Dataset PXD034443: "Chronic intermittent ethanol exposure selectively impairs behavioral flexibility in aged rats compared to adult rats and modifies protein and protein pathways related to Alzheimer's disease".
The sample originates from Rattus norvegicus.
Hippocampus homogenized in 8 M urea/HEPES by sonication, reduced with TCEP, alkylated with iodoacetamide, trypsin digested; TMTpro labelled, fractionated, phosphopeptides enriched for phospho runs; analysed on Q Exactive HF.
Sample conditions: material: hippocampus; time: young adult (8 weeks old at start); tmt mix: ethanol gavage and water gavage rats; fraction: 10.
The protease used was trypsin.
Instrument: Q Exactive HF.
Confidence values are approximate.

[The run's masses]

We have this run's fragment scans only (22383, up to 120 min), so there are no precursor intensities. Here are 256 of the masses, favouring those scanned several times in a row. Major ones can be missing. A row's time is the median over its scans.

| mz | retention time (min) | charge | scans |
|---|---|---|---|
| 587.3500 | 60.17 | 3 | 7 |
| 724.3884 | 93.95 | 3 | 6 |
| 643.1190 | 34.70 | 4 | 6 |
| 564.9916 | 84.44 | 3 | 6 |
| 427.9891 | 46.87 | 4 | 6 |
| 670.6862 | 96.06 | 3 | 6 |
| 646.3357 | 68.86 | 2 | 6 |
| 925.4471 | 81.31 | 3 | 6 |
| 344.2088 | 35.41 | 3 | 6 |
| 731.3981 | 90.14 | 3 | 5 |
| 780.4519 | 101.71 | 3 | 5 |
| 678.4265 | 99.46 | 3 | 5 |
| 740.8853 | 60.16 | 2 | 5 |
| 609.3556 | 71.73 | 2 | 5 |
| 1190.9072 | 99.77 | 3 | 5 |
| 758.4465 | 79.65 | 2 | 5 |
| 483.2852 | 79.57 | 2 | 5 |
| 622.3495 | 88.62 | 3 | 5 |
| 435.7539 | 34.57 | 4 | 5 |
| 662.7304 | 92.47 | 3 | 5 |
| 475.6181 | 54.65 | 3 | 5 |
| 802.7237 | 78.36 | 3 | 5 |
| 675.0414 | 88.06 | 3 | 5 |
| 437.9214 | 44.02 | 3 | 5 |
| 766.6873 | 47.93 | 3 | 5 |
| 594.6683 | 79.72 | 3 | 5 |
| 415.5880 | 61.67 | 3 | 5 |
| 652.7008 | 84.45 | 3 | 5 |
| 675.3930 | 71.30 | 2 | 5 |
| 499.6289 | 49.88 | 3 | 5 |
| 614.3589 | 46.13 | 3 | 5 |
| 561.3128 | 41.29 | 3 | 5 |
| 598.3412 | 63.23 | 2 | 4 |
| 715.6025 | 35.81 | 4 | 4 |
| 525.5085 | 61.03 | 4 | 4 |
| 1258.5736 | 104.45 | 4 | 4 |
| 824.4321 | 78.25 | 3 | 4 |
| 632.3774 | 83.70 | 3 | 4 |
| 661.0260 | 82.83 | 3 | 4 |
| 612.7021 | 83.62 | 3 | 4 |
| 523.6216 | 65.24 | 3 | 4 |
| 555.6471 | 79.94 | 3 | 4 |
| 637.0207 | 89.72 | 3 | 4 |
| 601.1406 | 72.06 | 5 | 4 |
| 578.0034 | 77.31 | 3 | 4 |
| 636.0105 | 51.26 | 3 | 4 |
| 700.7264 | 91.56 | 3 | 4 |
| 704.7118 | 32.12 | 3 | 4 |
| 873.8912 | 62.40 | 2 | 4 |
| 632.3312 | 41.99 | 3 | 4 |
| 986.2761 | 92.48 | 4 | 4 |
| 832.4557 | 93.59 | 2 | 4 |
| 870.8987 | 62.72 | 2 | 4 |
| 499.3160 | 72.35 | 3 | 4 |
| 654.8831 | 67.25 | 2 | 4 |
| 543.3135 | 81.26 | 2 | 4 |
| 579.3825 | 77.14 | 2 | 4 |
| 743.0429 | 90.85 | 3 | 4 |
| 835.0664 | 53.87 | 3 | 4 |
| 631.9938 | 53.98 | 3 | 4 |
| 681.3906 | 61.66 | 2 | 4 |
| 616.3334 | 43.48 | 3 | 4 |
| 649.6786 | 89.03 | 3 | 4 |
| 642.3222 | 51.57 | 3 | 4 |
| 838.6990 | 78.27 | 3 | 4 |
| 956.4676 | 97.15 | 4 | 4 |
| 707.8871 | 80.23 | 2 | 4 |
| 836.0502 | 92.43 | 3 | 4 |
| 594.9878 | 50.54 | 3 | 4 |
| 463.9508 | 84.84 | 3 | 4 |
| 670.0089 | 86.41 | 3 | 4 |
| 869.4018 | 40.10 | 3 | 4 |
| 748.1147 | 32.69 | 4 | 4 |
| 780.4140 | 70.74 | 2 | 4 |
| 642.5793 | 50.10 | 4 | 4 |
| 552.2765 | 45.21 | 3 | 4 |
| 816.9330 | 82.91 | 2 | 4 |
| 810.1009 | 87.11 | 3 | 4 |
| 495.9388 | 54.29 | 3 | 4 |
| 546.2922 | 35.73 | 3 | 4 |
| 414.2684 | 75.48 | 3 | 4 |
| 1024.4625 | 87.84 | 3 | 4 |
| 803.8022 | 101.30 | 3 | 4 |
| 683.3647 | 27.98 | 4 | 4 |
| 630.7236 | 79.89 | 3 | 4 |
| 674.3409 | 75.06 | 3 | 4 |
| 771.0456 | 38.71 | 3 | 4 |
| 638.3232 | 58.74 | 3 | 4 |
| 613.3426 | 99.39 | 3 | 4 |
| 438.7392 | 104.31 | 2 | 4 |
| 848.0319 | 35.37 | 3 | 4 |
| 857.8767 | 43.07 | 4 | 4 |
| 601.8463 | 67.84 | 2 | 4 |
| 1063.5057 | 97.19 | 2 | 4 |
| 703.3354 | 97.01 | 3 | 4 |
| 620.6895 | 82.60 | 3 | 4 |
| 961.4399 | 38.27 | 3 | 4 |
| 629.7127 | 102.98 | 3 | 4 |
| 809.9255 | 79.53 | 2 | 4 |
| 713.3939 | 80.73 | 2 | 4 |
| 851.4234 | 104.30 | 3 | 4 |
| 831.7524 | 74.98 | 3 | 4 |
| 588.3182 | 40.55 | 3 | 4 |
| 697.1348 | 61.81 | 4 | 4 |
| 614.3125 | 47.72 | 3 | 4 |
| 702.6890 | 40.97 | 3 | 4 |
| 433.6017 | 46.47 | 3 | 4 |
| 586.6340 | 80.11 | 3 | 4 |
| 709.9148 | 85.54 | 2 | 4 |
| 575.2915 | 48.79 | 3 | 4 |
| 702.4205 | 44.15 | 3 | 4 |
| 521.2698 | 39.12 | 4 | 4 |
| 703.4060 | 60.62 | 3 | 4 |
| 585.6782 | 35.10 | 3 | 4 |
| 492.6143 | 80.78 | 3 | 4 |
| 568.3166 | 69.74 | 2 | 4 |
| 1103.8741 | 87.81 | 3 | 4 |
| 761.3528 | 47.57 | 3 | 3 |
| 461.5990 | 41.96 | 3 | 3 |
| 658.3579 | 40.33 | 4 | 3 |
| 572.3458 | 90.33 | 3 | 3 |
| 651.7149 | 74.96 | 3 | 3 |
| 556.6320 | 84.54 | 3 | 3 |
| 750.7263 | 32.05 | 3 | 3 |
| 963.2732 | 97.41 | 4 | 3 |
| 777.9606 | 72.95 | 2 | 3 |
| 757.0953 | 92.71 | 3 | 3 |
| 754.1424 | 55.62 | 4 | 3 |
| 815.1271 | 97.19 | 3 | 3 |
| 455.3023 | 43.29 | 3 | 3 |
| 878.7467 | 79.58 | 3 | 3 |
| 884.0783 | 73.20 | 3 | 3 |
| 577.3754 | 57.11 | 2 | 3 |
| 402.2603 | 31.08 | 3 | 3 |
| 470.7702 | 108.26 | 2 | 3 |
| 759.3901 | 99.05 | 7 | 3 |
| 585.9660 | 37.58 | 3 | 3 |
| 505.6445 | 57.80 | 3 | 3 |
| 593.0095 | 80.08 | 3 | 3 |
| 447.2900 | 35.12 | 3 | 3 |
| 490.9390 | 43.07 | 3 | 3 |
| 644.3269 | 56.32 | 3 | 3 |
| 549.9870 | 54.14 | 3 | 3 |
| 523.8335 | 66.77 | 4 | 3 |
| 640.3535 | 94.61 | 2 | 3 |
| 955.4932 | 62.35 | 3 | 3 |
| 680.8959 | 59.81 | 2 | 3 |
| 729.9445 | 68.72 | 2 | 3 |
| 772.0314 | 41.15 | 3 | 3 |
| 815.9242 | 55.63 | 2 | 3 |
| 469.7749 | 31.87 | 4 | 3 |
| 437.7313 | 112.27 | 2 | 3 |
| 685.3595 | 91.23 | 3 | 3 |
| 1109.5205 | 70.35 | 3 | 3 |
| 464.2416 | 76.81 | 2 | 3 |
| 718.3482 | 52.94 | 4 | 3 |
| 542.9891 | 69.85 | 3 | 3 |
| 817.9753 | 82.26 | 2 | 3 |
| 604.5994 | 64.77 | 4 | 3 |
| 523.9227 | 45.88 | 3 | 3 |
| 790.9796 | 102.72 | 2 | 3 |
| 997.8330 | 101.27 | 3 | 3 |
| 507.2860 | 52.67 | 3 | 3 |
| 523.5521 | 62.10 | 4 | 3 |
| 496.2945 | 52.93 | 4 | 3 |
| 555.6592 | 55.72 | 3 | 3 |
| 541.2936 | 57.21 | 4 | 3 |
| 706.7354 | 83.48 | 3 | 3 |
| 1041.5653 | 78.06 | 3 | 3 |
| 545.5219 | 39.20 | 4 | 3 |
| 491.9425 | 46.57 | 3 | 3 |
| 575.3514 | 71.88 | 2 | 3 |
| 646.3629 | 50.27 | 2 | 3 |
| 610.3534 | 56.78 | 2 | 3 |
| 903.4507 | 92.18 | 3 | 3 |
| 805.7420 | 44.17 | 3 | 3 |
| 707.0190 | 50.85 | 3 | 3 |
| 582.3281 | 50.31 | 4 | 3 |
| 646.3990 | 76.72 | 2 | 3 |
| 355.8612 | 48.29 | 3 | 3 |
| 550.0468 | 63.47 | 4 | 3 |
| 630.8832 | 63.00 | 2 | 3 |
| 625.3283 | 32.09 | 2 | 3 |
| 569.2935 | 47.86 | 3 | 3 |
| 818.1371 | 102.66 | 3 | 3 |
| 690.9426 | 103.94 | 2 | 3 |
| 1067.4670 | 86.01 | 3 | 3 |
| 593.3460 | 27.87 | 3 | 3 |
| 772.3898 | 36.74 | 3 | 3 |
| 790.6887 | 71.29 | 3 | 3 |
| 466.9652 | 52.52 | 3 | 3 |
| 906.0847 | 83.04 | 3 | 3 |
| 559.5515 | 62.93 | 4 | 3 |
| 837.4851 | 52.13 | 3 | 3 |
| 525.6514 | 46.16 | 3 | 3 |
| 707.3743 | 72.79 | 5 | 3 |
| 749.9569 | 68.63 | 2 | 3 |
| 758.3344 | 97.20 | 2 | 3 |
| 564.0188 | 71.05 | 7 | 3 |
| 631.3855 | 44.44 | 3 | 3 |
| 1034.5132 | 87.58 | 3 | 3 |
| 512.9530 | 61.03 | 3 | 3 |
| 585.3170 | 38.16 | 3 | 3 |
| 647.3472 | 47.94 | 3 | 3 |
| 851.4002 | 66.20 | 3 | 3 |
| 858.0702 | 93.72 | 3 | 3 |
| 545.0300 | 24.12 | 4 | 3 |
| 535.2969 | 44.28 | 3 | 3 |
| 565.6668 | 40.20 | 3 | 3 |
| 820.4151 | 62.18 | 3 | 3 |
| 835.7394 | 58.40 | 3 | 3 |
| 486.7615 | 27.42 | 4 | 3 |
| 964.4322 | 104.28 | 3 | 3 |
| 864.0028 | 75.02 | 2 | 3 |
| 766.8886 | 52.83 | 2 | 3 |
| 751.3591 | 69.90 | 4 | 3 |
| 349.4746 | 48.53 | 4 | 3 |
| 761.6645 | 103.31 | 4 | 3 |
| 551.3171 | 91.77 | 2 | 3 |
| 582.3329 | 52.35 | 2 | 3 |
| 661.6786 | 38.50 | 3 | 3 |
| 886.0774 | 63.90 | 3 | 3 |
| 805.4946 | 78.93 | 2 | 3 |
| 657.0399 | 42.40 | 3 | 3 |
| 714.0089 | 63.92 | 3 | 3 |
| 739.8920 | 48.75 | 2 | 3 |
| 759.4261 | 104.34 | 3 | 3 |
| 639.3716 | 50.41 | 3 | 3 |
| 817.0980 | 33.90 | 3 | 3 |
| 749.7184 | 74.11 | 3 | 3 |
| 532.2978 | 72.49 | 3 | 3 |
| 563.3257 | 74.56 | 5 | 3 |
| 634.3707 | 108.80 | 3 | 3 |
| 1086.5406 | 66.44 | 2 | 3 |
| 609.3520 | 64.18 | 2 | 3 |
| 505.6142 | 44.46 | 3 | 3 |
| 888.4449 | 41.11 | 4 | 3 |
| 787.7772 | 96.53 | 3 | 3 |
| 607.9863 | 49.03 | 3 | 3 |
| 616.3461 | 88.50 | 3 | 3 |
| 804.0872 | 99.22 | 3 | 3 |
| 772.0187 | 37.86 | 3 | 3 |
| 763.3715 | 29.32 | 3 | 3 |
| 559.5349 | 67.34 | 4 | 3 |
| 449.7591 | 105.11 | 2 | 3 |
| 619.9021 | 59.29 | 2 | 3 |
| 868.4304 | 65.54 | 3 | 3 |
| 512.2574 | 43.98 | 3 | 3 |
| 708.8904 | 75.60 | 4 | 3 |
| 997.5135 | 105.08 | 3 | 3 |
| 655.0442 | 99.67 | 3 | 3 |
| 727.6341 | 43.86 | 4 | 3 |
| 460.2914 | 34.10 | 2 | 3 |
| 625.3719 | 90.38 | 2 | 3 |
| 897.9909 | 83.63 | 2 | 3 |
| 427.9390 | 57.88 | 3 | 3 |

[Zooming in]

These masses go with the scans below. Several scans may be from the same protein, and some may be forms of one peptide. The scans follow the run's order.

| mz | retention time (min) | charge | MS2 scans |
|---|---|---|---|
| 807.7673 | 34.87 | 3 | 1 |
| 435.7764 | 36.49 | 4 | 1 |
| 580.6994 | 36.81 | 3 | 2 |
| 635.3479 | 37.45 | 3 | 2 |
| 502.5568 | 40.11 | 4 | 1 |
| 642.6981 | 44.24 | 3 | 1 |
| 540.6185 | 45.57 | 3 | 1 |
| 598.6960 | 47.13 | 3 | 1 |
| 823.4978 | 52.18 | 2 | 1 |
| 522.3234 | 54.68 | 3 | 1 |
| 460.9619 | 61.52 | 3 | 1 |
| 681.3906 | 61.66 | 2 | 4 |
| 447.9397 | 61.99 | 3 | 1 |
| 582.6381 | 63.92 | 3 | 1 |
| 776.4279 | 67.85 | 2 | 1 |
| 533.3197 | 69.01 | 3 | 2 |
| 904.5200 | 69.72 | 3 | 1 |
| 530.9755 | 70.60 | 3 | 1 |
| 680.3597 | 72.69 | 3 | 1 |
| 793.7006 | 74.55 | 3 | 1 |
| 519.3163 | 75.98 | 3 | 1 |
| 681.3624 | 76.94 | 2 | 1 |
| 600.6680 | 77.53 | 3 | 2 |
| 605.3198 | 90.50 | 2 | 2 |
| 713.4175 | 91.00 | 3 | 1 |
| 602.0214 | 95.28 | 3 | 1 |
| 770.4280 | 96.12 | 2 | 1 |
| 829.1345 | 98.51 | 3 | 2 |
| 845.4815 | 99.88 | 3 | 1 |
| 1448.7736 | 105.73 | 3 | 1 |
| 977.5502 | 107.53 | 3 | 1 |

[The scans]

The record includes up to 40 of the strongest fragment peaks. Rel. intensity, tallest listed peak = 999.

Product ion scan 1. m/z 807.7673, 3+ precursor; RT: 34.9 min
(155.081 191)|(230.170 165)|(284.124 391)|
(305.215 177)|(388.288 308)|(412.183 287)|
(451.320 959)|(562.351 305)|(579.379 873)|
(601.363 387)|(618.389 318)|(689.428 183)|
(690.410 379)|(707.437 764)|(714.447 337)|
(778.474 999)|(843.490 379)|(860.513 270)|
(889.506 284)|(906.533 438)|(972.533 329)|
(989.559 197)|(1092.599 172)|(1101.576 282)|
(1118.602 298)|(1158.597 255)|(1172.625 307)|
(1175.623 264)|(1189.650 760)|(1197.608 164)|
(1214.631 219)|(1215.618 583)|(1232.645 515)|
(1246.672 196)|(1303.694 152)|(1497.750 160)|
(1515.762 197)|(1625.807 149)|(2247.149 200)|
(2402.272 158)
Matched peaks: GP internal (155.081); PGE internal (284.124); tag ion (305.215); PGEQ internal (412.183); y1 (451.320); y2-NH3 (562.351); y2 (579.379); b3-NH3 (601.363); b3 (618.389); y3-H2O (689.428); y3-NH3 (690.410); y3 (707.437); b4-NH3 (714.447); y4 (778.474); b5-NH3 (843.490); b5 (860.513); y5-NH3 (889.506); y5 (906.533); b6-NH3 (972.533); b6 (989.559); y7 (1092.599); b7-NH3 (1101.576); b7 (1118.602); b8-NH3 (1158.597); y8-NH3 (1172.625); b8 (1175.623); y8 (1189.650); b9-H2O (1214.631); b9-NH3 (1215.618); b9 (1232.645); y9 (1246.672); y10 (1303.694); b12-H2O (1497.750); b12 (1515.762); b13-H2O (1625.807)
Interpretation: QGK[TMTpro]LEEEGGPGEQAQQK[TMTpro]
Probability correct: 99%
Other contenders: nothing close

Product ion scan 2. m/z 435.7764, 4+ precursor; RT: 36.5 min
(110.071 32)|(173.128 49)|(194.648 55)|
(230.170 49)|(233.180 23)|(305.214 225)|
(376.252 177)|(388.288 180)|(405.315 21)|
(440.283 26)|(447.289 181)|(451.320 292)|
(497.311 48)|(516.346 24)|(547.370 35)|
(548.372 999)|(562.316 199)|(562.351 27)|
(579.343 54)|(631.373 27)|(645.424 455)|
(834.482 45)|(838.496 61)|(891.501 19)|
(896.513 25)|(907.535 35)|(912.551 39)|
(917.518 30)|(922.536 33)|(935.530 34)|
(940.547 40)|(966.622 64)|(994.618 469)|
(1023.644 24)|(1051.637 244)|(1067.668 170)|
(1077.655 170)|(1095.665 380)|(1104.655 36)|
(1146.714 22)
Matched peaks: tag ion (305.214); b1 (376.252); b2 (447.289); y1 (451.320); y2 (548.372); b3 (562.316); y3 (645.424); a4 (966.622); b4 (994.618); a5 (1067.668); b5-H2O (1077.655); b5 (1095.665)
Interpretation: [TMTpro]-AAN[Deamidated]K[TMTpro]TPPK[TMTpro]
Probability correct: 99%
Other contenders: nothing close

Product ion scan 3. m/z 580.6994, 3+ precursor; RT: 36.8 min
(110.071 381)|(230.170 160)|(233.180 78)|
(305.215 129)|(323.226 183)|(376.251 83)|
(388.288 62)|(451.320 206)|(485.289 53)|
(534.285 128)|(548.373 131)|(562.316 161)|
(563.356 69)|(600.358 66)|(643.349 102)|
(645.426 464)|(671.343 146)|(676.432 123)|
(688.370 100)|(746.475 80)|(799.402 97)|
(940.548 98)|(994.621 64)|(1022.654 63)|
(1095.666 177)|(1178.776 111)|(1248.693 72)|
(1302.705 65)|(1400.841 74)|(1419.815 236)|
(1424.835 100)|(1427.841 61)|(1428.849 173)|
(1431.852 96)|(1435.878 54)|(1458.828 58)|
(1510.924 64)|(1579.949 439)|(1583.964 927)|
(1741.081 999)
The same neutral mass as scan 2, at another charge and at about the same time. The peaks in common include that scan's b1, b3, b4, b5, y1, y2 and y3.
Matched peaks: tag ion (305.215); b1 (376.251); y1 (451.320); y2 (548.373); b3 (562.316); y3 (645.426); y4 (746.475); b4 (994.621); b5 (1095.666); y5 (1178.776)
Interpretation: [TMTpro]-AAN[Deamidated]K[TMTpro]TPPK[TMTpro]
Probability correct: 98%
Other contenders: nothing close

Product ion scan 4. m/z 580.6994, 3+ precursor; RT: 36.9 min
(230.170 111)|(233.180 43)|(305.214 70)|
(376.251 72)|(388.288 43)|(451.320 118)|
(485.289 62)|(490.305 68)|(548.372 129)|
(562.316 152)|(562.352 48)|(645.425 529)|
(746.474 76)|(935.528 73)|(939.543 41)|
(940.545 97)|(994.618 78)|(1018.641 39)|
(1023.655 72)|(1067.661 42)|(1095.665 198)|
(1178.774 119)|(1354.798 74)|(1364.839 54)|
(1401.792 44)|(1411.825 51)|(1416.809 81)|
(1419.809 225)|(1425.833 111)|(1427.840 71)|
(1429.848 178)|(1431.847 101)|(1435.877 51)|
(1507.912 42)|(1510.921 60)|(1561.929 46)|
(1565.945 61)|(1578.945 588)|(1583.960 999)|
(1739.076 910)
The same precursor as scan 3 and at about the same time. Shared peaks include scan 3's b3, b4, b5, y1, y2, y3, y4 and y5.
Matched peaks: tag ion (305.214); b1 (376.251); y1 (451.320); y2 (548.372); b3 (562.316); y3 (645.425); y4 (746.474); b4 (994.618); b5 (1095.665); y5 (1178.774); y7 (1364.839)
Interpretation: [TMTpro]-AAN[Deamidated]K[TMTpro]TPPK[TMTpro]
Probability correct: 98%
Other contenders: nothing close

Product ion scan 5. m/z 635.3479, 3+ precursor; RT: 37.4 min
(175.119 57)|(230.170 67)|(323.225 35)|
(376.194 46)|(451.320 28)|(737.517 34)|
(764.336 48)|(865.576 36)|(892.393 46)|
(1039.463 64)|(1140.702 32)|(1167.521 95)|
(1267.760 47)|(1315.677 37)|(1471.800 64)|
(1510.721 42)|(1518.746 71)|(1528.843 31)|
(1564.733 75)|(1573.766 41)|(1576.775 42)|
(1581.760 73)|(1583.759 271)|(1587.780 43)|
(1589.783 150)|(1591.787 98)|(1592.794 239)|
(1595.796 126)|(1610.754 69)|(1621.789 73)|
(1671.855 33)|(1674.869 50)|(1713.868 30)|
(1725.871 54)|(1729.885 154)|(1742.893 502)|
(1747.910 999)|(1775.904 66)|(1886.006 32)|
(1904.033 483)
Matched peaks: y1 (175.119); y3 (376.194); b1 (737.517); y6 (764.336); b2 (865.576); y7 (892.393); y8 (1039.463); b4 (1140.702); y9 (1167.521); b7 (1528.843); prec (1904.033)
Interpretation: [TMTpro]-K[TMTpro]QFQQMENSR
Probability correct: 90%
Other contenders: nothing close

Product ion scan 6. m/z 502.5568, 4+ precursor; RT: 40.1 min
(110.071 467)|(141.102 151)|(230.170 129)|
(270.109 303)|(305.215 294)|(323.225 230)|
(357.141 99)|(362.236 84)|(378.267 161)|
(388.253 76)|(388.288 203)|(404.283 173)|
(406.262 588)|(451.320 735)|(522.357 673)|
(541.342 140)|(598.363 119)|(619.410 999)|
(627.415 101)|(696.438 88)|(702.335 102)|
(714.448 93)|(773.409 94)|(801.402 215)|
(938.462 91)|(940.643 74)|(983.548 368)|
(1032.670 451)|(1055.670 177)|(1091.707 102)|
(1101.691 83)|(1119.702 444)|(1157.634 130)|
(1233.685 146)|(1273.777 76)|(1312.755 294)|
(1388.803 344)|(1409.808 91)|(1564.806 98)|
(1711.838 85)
Matched peaks: PGD internal (270.109); tag ion (305.215); SPGD internal (357.141); a1 (378.267); b1 (406.262); y1 (451.320); y2 (522.357); y3 (619.410); PPK[TMTpro] internal (627.415); PPK[TMTpro]S internal (714.448); b4 (1032.670); a5 (1091.707); b5-H2O (1101.691); b5 (1119.702); b7 (1273.777); b8 (1388.803)
Interpretation: [TMTpro]-TPPK[TMTpro]SPGDPAK[TMTpro]
Probability correct: 99%
Other contenders: nothing close

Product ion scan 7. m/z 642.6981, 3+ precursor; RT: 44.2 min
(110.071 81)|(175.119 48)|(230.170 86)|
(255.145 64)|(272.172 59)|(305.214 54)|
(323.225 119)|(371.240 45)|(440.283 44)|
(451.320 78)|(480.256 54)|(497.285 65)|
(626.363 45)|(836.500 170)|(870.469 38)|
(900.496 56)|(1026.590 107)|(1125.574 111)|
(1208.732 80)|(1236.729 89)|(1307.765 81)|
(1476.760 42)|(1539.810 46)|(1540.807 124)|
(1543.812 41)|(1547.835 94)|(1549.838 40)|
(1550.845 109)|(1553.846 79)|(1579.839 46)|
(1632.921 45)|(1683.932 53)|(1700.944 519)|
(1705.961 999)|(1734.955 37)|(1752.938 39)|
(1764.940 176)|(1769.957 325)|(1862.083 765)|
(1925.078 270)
Matched peaks: y1 (175.119); y2-NH3 (255.145); y2 (272.172); tag ion (305.214); y3 (371.240); y6-CH4SO (626.363); y8-CH4SO (836.500); y8 (900.496); b3 (1026.590); y10-CH4SO (1125.574); a5 (1208.732); b5 (1236.729); b6 (1307.765); b10-NH3 (1734.955)
Interpretation: [TMTpro]-K[TMTpro]C[Carbamidomethyl]EPIAM[Oxidation]TVPR
Probability correct: 90%
Other contenders: nothing close

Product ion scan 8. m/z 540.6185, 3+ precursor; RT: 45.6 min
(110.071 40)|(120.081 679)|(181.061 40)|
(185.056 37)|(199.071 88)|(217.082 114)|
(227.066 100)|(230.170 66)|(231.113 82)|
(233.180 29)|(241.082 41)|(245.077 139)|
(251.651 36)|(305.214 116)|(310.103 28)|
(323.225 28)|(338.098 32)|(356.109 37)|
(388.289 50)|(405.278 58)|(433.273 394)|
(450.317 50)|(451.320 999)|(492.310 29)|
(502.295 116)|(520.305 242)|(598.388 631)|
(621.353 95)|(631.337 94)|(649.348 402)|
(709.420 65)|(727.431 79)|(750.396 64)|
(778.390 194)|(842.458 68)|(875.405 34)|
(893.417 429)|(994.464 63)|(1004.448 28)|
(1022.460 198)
Matched peaks: imm(F) (120.081); SE-H2O internal (199.071); SE internal (217.082); ED-H2O internal (227.066); ED internal (245.077); tag ion (305.214); a1 (405.278); b1 (433.273); y1 (451.320); a2 (492.310); b2-H2O (502.295); b2 (520.305); y2 (598.388); a3 (621.353); b3-H2O (631.337); b3 (649.348); y3-H2O (709.420); y3 (727.431); a4 (750.396); b4 (778.390); y4 (842.458); b5-H2O (875.405); b5 (893.417); a6 (994.464); b6-H2O (1004.448); b6 (1022.460)
Interpretation: [TMTpro]-QSEEDEFK[TMTpro]
Probability correct: 99%
Other contenders: nothing close

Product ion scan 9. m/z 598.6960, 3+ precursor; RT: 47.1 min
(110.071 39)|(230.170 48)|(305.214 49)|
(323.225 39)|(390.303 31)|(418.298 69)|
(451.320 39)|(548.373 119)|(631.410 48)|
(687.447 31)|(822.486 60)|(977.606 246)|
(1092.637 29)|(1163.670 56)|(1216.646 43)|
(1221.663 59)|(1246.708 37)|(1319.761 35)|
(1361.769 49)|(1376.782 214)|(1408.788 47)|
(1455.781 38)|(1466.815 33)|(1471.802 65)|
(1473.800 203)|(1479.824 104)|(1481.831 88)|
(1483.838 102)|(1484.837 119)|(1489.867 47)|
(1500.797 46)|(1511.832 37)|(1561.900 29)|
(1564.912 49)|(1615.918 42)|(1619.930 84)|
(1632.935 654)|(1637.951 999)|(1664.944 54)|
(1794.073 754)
Matched peaks: tag ion (305.214); a1 (390.303); b1 (418.298); y1 (451.320); y2 (548.373); b4 (631.410); y3-NH3 (687.447); y6 (977.606); y7 (1092.637); y8 (1163.670); b10 (1246.708); y10 (1319.761); y11 (1376.782); prec (1794.073)
Interpretation: [TMTpro]-IGGVADSSVRPK[TMTpro]
Probability correct: 99%
Other contenders: nothing close

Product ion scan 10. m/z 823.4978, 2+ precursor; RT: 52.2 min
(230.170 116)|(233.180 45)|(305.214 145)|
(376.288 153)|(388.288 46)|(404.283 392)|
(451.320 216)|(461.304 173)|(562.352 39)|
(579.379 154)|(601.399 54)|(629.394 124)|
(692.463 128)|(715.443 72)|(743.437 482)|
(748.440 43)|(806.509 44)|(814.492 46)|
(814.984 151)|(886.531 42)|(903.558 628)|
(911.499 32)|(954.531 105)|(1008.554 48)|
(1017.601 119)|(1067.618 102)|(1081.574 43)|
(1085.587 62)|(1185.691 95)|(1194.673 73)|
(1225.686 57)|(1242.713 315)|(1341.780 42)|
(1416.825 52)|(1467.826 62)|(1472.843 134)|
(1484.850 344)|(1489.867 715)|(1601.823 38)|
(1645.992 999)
Matched peaks: tag ion (305.214); a1 (376.288); b1 (404.283); y1 (451.320); b2 (461.304); y2-NH3 (562.352); y2 (579.379); a4 (601.399); b4 (629.394); y3 (692.463); a5 (715.443); b5 (743.437); y4 (806.509); prec-H2O++ (814.492); prec-NH3++ (814.984); y5-NH3 (886.531); y5 (903.558); b7 (954.531); y6 (1017.601); b8 (1067.618); y8 (1185.691); y9-NH3 (1225.686); y9 (1242.713); prec (1645.992)
Interpretation: [TMTpro]-VGPANPNLQK[TMTpro]
Probability correct: 99%
Other contenders: nothing close

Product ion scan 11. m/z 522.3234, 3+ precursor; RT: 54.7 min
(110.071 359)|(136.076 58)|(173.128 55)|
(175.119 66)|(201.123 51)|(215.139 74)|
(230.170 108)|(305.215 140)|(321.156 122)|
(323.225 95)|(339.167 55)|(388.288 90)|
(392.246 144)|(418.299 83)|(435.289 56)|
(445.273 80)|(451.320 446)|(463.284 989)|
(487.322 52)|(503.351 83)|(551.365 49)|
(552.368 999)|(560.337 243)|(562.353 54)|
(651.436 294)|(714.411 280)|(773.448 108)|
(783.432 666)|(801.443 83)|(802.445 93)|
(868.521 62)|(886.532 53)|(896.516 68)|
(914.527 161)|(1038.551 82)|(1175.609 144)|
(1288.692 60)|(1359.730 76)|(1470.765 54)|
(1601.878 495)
Matched peaks: SL-CO internal (173.128); SL internal (201.123); tag ion (305.215); PPGS internal (339.167); b1 (392.246); a2 (435.289); b2-H2O (445.273); y1 (451.320); b2 (463.284); y2 (552.368); b3 (560.337); y3 (651.436); b5 (714.411); a6 (773.448); b6-H2O (783.432); b6 (801.443); a7 (886.532); b7-H2O (896.516); b7 (914.527)
Interpretation: [TMTpro]-SAPPGSLVTK[TMTpro]
Probability correct: 99%
Other contenders: nothing close

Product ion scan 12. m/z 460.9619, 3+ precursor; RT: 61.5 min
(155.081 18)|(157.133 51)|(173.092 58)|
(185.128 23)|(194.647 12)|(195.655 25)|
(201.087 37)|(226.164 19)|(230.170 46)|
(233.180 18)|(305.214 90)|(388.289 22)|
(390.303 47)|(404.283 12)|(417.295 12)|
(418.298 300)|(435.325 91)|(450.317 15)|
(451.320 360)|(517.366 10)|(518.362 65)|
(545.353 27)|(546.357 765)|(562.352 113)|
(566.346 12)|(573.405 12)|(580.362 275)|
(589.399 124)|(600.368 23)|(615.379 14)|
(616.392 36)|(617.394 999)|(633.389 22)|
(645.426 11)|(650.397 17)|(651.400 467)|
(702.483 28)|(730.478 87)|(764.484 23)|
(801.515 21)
Matched peaks: AI-CO internal (157.133); AE-CO internal (173.092); AI internal (185.128); AE internal (201.087); y1++ (226.164); tag ion (305.214); a1 (390.303); b1 (418.298); y1 (451.320); a2 (518.362); b2 (546.357); y2-H2O (562.352); y2 (580.362); a3 (589.399); b3-NH3 (600.368); b3 (617.394); y3-H2O (633.389); y3 (651.400); a4 (702.483); b4 (730.478); y4 (764.484); b5 (801.515)
Interpretation: [TMTpro]-LQAIAEK[TMTpro]
Probability correct: 99%
Other contenders: nothing close

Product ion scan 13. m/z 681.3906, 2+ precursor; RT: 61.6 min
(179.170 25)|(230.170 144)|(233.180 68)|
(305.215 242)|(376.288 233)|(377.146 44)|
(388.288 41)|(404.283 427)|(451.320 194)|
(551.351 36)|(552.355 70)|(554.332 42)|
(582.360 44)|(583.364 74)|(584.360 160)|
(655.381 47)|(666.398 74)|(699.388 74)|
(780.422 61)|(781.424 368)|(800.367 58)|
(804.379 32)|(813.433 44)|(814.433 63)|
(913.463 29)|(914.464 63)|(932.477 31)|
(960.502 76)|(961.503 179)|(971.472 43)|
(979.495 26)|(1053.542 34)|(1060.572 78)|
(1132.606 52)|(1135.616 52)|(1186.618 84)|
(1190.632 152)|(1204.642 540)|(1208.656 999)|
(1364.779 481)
Matched peaks: nothing assigned
Interpretation: not identified

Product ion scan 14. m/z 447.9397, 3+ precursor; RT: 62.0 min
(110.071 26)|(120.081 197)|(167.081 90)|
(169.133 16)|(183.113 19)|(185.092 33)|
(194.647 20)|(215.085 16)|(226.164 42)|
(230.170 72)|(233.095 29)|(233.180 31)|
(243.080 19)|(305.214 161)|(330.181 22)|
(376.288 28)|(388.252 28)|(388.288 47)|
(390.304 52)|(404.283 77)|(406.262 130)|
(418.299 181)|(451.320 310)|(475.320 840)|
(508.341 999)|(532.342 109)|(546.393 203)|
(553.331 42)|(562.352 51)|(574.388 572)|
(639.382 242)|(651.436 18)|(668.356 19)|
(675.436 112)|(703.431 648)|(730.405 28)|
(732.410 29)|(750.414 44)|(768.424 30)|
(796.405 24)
Matched peaks: y1++ (226.164); tag ion (305.214); a1 (390.304); b1 (418.299); y1 (451.320); b2 (475.320); y2 (508.341); a3 (546.393); b3 (574.388); y3 (639.382); a4 (675.436); b4 (703.431); y4-H2O (750.414); y4 (768.424)
Interpretation: [TMTpro]-LGVEMGK[TMTpro]
Probability correct: 99%
Other contenders: nothing close

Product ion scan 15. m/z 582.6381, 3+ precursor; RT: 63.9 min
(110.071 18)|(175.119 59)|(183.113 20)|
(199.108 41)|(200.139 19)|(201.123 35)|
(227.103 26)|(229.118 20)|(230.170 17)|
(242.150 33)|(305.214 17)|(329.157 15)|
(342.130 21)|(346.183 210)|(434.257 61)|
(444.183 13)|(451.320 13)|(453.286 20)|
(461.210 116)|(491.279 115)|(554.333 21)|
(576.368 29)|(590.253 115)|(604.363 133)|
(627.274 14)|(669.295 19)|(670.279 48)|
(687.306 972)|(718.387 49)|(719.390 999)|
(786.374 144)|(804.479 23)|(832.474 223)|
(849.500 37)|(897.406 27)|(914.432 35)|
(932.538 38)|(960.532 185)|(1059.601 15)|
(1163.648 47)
Matched peaks: y1 (175.119); PE-CO internal (199.108); LD-CO internal (201.123); PE internal (227.103); LD internal (229.118); LQ internal (242.150); tag ion (305.214); y3-NH3 (329.157); PED internal (342.130); y3 (346.183); b1 (434.257); y4-NH3 (444.183); y4 (461.210); b2 (491.279); a3 (576.368); y5 (590.253); b3 (604.363); y6-H2O (669.295); y6-NH3 (670.279); y6 (687.306); b4 (719.390); y7 (786.374); a5 (804.479); b5 (832.474); y8-NH3 (897.406); y8 (914.432); a6 (932.538); b6 (960.532); b7 (1059.601)
Interpretation: [TMTpro]-EGLDLQVPEDGNR
Probability correct: 99%
Other contenders: nothing close

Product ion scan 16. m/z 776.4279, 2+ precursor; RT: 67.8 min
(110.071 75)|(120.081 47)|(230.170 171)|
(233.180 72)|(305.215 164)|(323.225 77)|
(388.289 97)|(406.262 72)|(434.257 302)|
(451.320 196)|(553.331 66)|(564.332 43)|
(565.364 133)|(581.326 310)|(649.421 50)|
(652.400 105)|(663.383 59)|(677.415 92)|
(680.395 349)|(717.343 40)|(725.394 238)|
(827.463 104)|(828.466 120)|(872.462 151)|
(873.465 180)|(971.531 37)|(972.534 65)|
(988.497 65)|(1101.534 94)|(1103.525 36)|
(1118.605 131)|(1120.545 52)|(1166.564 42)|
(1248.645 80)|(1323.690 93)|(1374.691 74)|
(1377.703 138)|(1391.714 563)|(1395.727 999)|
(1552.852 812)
Matched peaks: imm(F) (120.081); tag ion (305.215); a1 (406.262); b1 (434.257); y1 (451.320); a2 (553.331); y2 (565.364); b2 (581.326); a3 (652.400); b3 (680.395); y3 (725.394); b4 (827.463); y4 (872.462); y5 (971.531); b6 (1101.534); y6 (1118.605)
Interpretation: [TMTpro]-EFVFC[Carbamidomethyl]NK[TMTpro]
Probability correct: 99%
Other contenders: nothing close

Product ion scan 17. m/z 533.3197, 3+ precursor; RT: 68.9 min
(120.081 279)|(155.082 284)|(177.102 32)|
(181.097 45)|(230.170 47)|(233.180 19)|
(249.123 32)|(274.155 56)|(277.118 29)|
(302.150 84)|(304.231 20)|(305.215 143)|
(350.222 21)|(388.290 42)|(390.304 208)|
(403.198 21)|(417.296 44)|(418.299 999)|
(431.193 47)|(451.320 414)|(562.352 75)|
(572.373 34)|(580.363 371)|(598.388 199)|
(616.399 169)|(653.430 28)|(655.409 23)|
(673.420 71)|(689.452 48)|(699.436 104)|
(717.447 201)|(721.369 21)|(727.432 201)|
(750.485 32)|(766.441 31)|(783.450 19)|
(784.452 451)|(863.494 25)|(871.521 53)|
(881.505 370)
Matched peaks: imm(F) (120.081); PG internal (155.082); FE-CO internal (249.123); FE internal (277.118); PGF internal (302.150); tag ion (305.215); a1 (390.304); TPGF internal (403.198); b1 (418.299); PGFE internal (431.193); y1 (451.320); y2-H2O (562.352); y2 (580.363); b3-H2O (598.388); b3 (616.399); a4 (689.452); b4-H2O (699.436); b4 (717.447); y3 (727.432); y4-H2O (766.441); y4 (784.452); y5-H2O (863.494); b6 (871.521); y5 (881.505)
Interpretation: [TMTpro]-IPTTPGFEK[TMTpro]
Probability correct: 99%
Other contenders: nothing close

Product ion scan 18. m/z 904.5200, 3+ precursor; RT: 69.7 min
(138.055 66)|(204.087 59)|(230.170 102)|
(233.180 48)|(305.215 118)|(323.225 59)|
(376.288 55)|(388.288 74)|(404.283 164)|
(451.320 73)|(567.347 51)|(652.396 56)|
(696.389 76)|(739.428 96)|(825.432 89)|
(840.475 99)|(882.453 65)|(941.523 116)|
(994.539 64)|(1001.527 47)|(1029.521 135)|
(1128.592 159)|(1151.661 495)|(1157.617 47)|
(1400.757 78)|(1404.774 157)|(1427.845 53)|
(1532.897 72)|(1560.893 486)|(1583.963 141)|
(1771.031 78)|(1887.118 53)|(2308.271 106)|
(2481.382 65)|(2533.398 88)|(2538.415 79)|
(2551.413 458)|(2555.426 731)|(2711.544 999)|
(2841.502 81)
Matched peaks: tag ion (305.215); a1 (376.288); b1 (404.283); y1 (451.320); b2 (567.347); y3 (652.396); b3 (696.389); y4 (739.428); b4 (825.432); y5 (840.475); b5 (882.453); y6 (941.523); a6 (1001.527); b6 (1029.521); b7 (1128.592); y8 (1151.661); a8 (1532.897); b8 (1560.893); y9 (1583.963); b10 (1771.031); y12 (1887.118); y15 (2308.271); prec (2711.544)
Interpretation: [TMTpro]-VYEEGFVK[TMTpro]PLTTSSNK[TMTpro]
Probability correct: 99%
Other contenders: nothing close

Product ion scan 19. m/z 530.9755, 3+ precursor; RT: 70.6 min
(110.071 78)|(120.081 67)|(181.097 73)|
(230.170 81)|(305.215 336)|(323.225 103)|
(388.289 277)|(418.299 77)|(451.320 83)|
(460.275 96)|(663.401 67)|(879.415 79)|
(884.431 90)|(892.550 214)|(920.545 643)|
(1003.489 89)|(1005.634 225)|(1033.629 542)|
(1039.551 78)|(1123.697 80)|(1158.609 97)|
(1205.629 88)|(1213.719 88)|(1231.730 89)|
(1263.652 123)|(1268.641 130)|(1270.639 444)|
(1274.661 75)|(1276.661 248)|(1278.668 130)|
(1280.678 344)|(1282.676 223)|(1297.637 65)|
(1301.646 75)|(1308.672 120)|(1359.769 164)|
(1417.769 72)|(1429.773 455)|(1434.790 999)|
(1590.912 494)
Matched peaks: nothing assigned
Interpretation: unidentified

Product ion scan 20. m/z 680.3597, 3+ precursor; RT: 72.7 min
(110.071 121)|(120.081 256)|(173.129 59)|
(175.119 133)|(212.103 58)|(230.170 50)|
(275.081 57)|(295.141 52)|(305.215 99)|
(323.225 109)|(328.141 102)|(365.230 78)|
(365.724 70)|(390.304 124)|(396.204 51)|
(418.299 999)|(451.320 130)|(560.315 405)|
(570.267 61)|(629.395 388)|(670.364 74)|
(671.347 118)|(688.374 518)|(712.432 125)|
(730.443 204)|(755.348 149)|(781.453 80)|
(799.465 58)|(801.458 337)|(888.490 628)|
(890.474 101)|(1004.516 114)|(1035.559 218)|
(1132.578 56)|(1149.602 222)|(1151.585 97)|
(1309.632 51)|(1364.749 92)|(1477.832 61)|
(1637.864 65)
Matched peaks: imm(F) (120.081); y1 (175.119); PN internal (212.103); C[Carbamidomethyl]N internal (275.081); tag ion (305.215); a1 (390.304); b1 (418.299); y5 (560.315); b3 (629.395); y6-H2O (670.364); y6-NH3 (671.347); y6 (688.374); b4-H2O (712.432); b4 (730.443); y7 (801.458); y8 (888.490); b5 (890.474); b6 (1004.516); y9 (1035.559); y10-NH3 (1132.578); y10 (1149.602); b7 (1151.585); y11 (1309.632)
Interpretation: [TMTpro]-LPNTC[Carbamidomethyl]NFSIQGSQLR
Probability correct: 99%
Other contenders: nothing close

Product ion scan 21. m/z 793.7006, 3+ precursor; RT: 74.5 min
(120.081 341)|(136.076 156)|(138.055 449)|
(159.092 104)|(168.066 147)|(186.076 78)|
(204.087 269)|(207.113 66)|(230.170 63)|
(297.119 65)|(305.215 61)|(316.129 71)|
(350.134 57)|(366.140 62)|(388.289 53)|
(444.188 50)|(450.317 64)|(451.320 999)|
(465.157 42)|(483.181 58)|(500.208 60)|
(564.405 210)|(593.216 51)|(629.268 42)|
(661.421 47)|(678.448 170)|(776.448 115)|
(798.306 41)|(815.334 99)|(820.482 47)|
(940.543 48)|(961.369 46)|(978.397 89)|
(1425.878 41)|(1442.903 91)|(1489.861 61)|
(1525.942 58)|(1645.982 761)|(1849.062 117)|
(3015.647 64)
Matched peaks: imm(F) (120.081); imm(Y) (136.076); imm(W) (159.092); tag ion (305.215); b2 (316.129); ADY internal (350.134); b3 (444.188); y1 (451.320); y2 (564.405); b5 (629.268); y3-NH3 (661.421); y3 (678.448); y4-NH3 (776.448); b7-NH3 (798.306); b7 (815.334); y5 (940.543); b8-NH3 (961.369); b8 (978.397)
Interpretation: WEQGQADYMGADSFDNIK[TMTpro]
Probability correct: 99%
Other contenders: nothing close

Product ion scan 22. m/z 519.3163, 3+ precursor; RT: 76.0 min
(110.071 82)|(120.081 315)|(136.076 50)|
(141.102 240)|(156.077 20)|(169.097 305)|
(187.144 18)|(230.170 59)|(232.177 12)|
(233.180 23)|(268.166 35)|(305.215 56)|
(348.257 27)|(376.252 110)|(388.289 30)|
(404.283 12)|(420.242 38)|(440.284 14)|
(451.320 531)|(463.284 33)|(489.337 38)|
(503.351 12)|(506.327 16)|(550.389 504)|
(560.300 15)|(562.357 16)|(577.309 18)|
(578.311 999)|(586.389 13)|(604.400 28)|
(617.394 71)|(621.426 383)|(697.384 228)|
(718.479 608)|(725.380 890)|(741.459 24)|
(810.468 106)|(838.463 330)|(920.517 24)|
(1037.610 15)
Matched peaks: imm(F) (120.081); PA-CO internal (141.102); PA internal (169.097); PAV internal (268.166); tag ion (305.215); a1 (348.257); b1 (376.252); y1 (451.320); b2 (463.284); y2 (550.389); b3-H2O (560.300); b3 (578.311); y3-NH3 (604.400); y3 (621.426); a4 (697.384); y4 (718.479); b4 (725.380); a5 (810.468); b5 (838.463)
Interpretation: [TMTpro]-ASDFLPAVK[TMTpro]
Probability correct: 99%
Other contenders: nothing close

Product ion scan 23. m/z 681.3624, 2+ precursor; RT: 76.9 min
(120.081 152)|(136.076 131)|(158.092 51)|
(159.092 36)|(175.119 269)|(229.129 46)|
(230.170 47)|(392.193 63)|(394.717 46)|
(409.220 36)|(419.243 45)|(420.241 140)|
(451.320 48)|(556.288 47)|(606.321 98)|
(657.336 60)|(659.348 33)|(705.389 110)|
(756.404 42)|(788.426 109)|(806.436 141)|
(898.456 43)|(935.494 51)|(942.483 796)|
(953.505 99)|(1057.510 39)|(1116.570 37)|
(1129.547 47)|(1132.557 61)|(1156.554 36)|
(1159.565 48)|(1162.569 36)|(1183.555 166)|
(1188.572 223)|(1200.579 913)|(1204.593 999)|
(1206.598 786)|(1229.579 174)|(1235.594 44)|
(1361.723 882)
Matched peaks: imm(F) (120.081); imm(Y) (136.076); y1-NH3 (158.092); imm(W) (159.092); y1 (175.119); y2-NH3 (229.129); y3-NH3 (392.193); y3 (409.220); b1 (420.241); y4 (556.288); b2 (606.321); y5 (657.336); b3 (705.389); y6 (756.404); b4-H2O (788.426); b4 (806.436); b5-H2O (935.494); y7 (942.483); b5 (953.505); b6 (1116.570); prec (1361.723)
Interpretation: [TMTpro]-DWVTFYAR
Probability correct: 99%
Other contenders: nothing close

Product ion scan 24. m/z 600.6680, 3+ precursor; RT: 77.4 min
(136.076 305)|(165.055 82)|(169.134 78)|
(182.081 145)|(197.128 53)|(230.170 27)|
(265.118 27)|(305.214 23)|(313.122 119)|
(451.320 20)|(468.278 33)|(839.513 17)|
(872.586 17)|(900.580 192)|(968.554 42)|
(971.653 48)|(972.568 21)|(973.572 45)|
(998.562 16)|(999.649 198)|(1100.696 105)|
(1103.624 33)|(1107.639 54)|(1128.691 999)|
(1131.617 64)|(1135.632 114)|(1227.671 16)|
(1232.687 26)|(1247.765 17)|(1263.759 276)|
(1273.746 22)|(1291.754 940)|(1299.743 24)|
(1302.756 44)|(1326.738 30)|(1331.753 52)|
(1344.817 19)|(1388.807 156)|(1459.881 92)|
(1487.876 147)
Matched peaks: imm(Y) (136.076); PV-CO internal (169.134); y1 (182.081); PV internal (197.128); tag ion (305.214); y2 (313.122); b1 (468.278); a2 (872.586); b2 (900.580); a3 (971.653); b3 (999.649); a4 (1100.696); b4 (1128.691); a5 (1263.759); b5-H2O (1273.746); b5 (1291.754); b6 (1388.807); a7 (1459.881); b7 (1487.876)
Interpretation: [TMTpro]-YK[TMTpro]VEYPVMY
Probability correct: 99%
Other contenders: nothing close

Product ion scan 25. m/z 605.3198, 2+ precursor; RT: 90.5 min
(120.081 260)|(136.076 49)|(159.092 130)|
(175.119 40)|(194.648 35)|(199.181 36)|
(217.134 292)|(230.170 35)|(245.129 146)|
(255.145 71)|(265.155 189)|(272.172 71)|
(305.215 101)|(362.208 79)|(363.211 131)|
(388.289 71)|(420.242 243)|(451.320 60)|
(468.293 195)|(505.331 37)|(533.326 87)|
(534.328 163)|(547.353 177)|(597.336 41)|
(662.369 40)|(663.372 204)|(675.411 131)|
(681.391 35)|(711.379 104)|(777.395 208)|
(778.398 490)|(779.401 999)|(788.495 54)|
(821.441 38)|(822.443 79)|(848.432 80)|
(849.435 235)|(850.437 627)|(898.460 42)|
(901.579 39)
Matched peaks: imm(F) (120.081); y2 (265.155); tag ion (305.215); y3 (362.208); b1 (420.242); a2 (505.331); b2 (533.326); b3 (662.369); b4 (777.395); b5 (848.432)
Interpretation: [TMTpro]-DLEDAPFV
Probability correct: 99%
Other contenders: nothing close

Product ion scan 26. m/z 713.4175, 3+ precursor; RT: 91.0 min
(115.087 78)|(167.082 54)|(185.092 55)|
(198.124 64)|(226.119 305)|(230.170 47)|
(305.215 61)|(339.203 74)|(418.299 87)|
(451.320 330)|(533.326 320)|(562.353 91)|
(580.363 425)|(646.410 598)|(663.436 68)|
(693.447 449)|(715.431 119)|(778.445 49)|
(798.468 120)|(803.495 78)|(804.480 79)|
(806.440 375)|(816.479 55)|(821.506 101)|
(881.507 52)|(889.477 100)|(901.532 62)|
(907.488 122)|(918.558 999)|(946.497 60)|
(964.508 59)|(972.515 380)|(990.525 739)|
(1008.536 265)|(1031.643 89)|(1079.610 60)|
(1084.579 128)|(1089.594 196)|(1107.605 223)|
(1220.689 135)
Matched peaks: PQ-CO internal (198.124); PQ internal (226.119); tag ion (305.215); LPQ internal (339.203); b1 (418.299); y1 (451.320); b2 (533.326); y2-H2O (562.353); y2 (580.363); b3 (646.410); y3 (693.447); a4 (778.445); y4-H2O (803.495); y4-NH3 (804.480); b4 (806.440); y4 (821.506); b5-H2O (889.477); y5-NH3 (901.532); b5 (907.488); y5 (918.558); b6-H2O (990.525); b6 (1008.536); y6 (1031.643); a7 (1079.610); b7-H2O (1089.594); b7 (1107.605); b8 (1220.689)
Interpretation: [TMTpro]-LDLC[Carbamidomethyl]TTVLPQIEK[TMTpro]
Probability correct: 99%
Other contenders: nothing close

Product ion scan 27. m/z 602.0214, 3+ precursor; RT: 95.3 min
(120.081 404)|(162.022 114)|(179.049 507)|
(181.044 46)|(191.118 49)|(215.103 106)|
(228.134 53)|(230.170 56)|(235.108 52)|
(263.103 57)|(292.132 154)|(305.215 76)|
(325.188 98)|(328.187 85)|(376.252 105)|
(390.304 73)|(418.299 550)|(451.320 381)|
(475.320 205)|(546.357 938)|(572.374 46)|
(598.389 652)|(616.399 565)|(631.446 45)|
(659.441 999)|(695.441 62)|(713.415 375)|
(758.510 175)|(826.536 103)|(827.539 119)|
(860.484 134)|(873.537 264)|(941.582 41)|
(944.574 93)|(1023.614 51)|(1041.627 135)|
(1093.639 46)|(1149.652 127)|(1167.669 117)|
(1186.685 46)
Matched peaks: imm(F) (120.081); VD internal (215.103); FD-CO internal (235.108); FD internal (263.103); tag ion (305.215); LVD internal (328.187); b1 (376.252); y1 (451.320); b2 (475.320); b3 (546.357); y2 (598.389); a4 (631.446); b4 (659.441); y3 (713.415); b5 (758.510); y4 (860.484); b6 (873.537); b7 (944.574)
Interpretation: [TMTpro]-AVALVDAFDFK[TMTpro]
Probability correct: 99%
Other contenders: nothing close

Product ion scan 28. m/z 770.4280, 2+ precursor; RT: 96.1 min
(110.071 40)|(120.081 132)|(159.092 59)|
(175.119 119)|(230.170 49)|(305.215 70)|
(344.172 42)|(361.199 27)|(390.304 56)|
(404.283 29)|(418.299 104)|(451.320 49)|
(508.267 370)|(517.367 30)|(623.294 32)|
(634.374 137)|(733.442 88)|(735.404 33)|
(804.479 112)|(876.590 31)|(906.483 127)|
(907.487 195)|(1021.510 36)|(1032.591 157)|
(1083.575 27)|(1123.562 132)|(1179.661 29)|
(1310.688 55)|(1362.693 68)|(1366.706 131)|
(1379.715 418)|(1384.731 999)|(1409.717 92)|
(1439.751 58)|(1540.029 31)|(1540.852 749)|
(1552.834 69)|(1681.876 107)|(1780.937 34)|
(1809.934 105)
Matched peaks: imm(F) (120.081); imm(W) (159.092); y1 (175.119); tag ion (305.215); y2-NH3 (344.172); y2 (361.199); a1 (390.304); b1 (418.299); y3 (508.267); y4 (623.294); b3 (634.374); b4 (733.442); b5 (804.479); y7 (906.483); y8 (1021.510); b7 (1032.591); b8 (1179.661)
Interpretation: [TMTpro]-ITDVALDFWR
Probability correct: 99%
Other contenders: nothing close

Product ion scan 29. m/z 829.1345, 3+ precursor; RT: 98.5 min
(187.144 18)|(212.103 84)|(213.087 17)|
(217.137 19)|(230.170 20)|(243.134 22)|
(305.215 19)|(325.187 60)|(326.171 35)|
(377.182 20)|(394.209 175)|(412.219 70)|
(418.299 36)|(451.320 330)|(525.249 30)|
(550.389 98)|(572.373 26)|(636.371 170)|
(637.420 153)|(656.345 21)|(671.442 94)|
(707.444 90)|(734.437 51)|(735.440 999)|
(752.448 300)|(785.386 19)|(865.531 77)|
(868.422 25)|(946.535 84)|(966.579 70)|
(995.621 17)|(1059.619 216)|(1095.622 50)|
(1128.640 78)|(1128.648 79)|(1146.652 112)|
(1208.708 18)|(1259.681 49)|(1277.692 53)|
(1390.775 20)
Matched peaks: PN internal (212.103); LE internal (243.134); tag ion (305.215); PNL internal (325.187); PNLS internal (412.219); b1 (418.299); y1 (451.320); y2 (550.389); b3-CH4SO (572.373); b3 (636.371); y3 (637.420); PNLSML internal (656.345); b4-CH4SO (671.442); a4 (707.444); y4-H2O (734.437); b4 (735.440); y4 (752.448); y5 (865.531); b6 (946.535); y6 (966.579); b7-CH4SO (995.621); b7 (1059.619); y7 (1095.622); b8-H2O (1128.640); b8 (1146.652); y8 (1208.708); b9-H2O (1259.681); b9 (1277.692); b10 (1390.775)
Interpretation: [TMTpro]-LM[Oxidation]AVPNLSMLETIDSVK[TMTpro]
Probability correct: 99%
Other contenders: nothing close

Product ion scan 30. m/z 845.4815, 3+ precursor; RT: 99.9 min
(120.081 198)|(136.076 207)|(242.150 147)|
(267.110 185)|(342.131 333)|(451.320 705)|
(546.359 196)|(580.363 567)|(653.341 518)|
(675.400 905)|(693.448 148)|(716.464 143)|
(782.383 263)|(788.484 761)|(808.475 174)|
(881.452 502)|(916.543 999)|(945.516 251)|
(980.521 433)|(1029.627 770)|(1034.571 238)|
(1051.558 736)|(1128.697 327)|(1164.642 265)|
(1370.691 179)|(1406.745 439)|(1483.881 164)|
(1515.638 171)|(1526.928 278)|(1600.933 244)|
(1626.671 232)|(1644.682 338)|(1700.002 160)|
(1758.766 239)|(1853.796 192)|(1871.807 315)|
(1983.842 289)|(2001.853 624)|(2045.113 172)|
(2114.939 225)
Matched peaks: imm(F) (120.081); imm(Y) (136.076); IQ internal (242.150); b2 (546.359); y5 (653.341); b3 (675.400); y6 (782.383); b4 (788.484); y7 (881.452); b5 (916.543); y8 (980.521); b6 (1029.627); y9 (1051.558); b7 (1128.697); y10 (1164.642); y13 (1406.745); b11 (1483.881)
Interpretation: [TMTpro]-LQEIQLVGGQLAVVEPYAFR
Probability correct: 99%
Other contenders: nothing close

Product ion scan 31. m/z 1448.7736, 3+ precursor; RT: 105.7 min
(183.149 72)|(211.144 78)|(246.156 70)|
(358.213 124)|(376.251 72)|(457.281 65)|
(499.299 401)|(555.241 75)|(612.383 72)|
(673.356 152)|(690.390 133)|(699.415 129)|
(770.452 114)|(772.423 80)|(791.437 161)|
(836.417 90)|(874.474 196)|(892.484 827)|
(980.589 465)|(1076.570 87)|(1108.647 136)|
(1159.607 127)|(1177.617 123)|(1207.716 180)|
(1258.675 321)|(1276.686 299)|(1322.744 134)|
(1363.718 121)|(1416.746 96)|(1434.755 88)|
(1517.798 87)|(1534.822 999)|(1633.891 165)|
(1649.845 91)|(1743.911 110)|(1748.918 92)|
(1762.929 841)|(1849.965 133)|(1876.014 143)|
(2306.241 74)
Matched peaks: PI-CO internal (183.149); PI internal (211.144); y2 (246.156); PIF internal (358.213); b1 (376.251); PIFV internal (457.281); y5 (499.299); PDDVQ internal (555.241); y6 (612.383); PIFVTD internal (673.356); b3 (690.390); y7 (699.415); y8 (770.452); b4 (791.437); b5-H2O (874.474); b5 (892.484); y10 (980.589); b7 (1076.570); y11 (1108.647); b8-H2O (1159.607); b8 (1177.617); y12 (1207.716); b9-H2O (1258.675); b9 (1276.686); y13 (1322.744); b10 (1363.718); b11-H2O (1416.746); b11 (1434.755); b12-H2O (1517.798); y15 (1534.822); y16 (1633.891); b13 (1649.845); y17 (1748.918); b14 (1762.929); y18 (1849.965); b15 (1876.014); y22 (2306.241)
Interpretation: [TMTpro]-AWQTTPSTVSATNLIYPIFVTDVPDDVQPIASLPGVAR
Probability correct: 99%
Other contenders: nothing close

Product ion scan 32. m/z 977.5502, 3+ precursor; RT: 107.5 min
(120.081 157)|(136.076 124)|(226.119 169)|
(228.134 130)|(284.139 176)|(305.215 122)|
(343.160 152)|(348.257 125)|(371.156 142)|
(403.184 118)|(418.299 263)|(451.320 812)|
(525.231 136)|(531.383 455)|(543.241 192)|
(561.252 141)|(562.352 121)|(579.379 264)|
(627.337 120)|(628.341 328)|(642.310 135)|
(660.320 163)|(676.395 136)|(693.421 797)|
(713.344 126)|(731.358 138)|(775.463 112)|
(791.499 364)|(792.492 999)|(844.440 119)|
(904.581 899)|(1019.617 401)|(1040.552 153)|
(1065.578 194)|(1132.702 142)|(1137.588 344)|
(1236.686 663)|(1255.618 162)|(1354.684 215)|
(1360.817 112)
Matched peaks: IN internal (228.134); tag ion (305.215); IND internal (343.160); b4 (403.184); y1 (451.320); b6-H2O (543.241); b6 (561.252); y2-NH3 (562.352); y2 (579.379); b7-H2O (642.310); b7 (660.320); y3-NH3 (676.395); y3 (693.421); b8-H2O (713.344); b8 (731.358); y4-NH3 (775.463); y4 (792.492); b9 (844.440); y6 (1019.617); y7 (1132.702); b13-H2O (1255.618); b14-H2O (1354.684); y9 (1360.817)
Interpretation: TSVDSAVAINDLSVVVDLLNIVNQK[TMTpro]
Probability correct: 99%
Other contenders: nothing close

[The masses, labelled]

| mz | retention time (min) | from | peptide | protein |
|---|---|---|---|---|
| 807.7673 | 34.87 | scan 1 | QGK[TMTpro]LEEEGGPGEQAQQK[TMTpro] | Tceal5 |
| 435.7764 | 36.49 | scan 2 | [TMTpro]-AAN[Deamidated]K[TMTpro]TPPK[TMTpro] | Tppp |
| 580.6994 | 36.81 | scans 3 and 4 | [TMTpro]-AAN[Deamidated]K[TMTpro]TPPK[TMTpro] | Tppp |
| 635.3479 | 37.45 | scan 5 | [TMTpro]-K[TMTpro]QFQQMENSR | Pakap |
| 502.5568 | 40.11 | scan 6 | [TMTpro]-TPPK[TMTpro]SPGDPAK[TMTpro] | Tppp |
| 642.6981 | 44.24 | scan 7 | [TMTpro]-K[TMTpro]C[Carbamidomethyl]EPIAM[Oxidation]TVPR | Coro1a |
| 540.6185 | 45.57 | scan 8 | [TMTpro]-QSEEDEFK[TMTpro] | Pakap |
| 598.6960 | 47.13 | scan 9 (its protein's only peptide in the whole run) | [TMTpro]-IGGVADSSVRPK[TMTpro] | Ano6 (rests on one peptide) |
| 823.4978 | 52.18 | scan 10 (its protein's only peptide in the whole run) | [TMTpro]-VGPANPNLQK[TMTpro] | Ca1 (rests on one peptide) |
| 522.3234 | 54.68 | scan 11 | [TMTpro]-SAPPGSLVTK[TMTpro] | Pcdhgc5 |
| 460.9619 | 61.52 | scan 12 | [TMTpro]-LQAIAEK[TMTpro] | Pakap |
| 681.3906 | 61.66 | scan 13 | no label | - |
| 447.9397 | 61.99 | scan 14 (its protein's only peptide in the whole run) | [TMTpro]-LGVEMGK[TMTpro] | Prpsap2 (rests on one peptide) |
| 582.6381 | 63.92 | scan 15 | [TMTpro]-EGLDLQVPEDGNR | Clstn1 |
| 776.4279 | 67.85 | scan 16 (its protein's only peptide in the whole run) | [TMTpro]-EFVFC[Carbamidomethyl]NK[TMTpro] | Mrpl35 (rests on one peptide) |
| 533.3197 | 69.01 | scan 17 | [TMTpro]-IPTTPGFEK[TMTpro] | Fn3krp |
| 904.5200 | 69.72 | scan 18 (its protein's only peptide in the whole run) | [TMTpro]-VYEEGFVK[TMTpro]PLTTSSNK[TMTpro] | Ptpn4 (rests on one peptide) |
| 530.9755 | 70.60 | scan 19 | no label | - |
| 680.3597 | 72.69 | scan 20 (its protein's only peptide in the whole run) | [TMTpro]-LPNTC[Carbamidomethyl]NFSIQGSQLR | Scly (rests on one peptide) |
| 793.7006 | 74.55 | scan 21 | WEQGQADYMGADSFDNIK[TMTpro] | Gyg1 |
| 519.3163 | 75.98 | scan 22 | [TMTpro]-ASDFLPAVK[TMTpro] | Katnb1 |
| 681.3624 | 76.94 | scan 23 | [TMTpro]-DWVTFYAR | Fn3krp |
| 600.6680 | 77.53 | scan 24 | [TMTpro]-YK[TMTpro]VEYPVMY | Mgst3 |
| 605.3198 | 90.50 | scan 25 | [TMTpro]-DLEDAPFV | Tceal5 |
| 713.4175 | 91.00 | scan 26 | [TMTpro]-LDLC[Carbamidomethyl]TTVLPQIEK[TMTpro] | Katnb1 |
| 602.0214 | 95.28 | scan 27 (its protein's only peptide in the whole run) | [TMTpro]-AVALVDAFDFK[TMTpro] | Acox1 (rests on one peptide) |
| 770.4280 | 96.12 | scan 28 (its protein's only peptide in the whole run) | [TMTpro]-ITDVALDFWR | Tor1a (rests on one peptide) |
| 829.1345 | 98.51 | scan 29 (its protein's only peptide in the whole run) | [TMTpro]-LM[Oxidation]AVPNLSMLETIDSVK[TMTpro] | Plpbp (rests on one peptide) |
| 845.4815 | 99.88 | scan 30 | [TMTpro]-LQEIQLVGGQLAVVEPYAFR | Lingo1 |
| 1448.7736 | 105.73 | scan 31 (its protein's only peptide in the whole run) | [TMTpro]-AWQTTPSTVSATNLIYPIFVTDVPDDVQPIASLPGVAR | Alad (rests on one peptide) |
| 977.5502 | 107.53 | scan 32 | TSVDSAVAINDLSVVVDLLNIVNQK[TMTpro] | Katnb1 |

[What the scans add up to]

- Scans 1 and 25: 2 peptides of Transcription elongation factor A like 5 (Tceal5, M0RDJ7). These scans cover residues 79-95 and 228-235 of its 235 residues.
- Scans 2, 3, 4 and 6: 2 peptides of Tubulin polymerization-promoting protein (Tppp, D3ZQL7). These scans cover residues 11-25 of its 218 residues.
- Scans 5, 8 and 12: 3 peptides of Paralemmin A kinase anchor protein (Pakap, A0A8I6A5A3). These scans cover residues 13-19, 71-78 and 768-777 of its 1299 residues.
- Scans 17 and 23: 2 peptides of protein-ribulosamine 3-kinase (Fn3krp, F7F739). These scans cover residues 689-696 and 793-801 of its 835 residues.
- Scans 22, 26 and 32: 3 peptides of Katanin p80 WD40 repeat-containing subunit B1 (Katnb1, A0A0G2JX20). These scans cover residues 467-475, 523-547 and 557-569 of its 659 residues.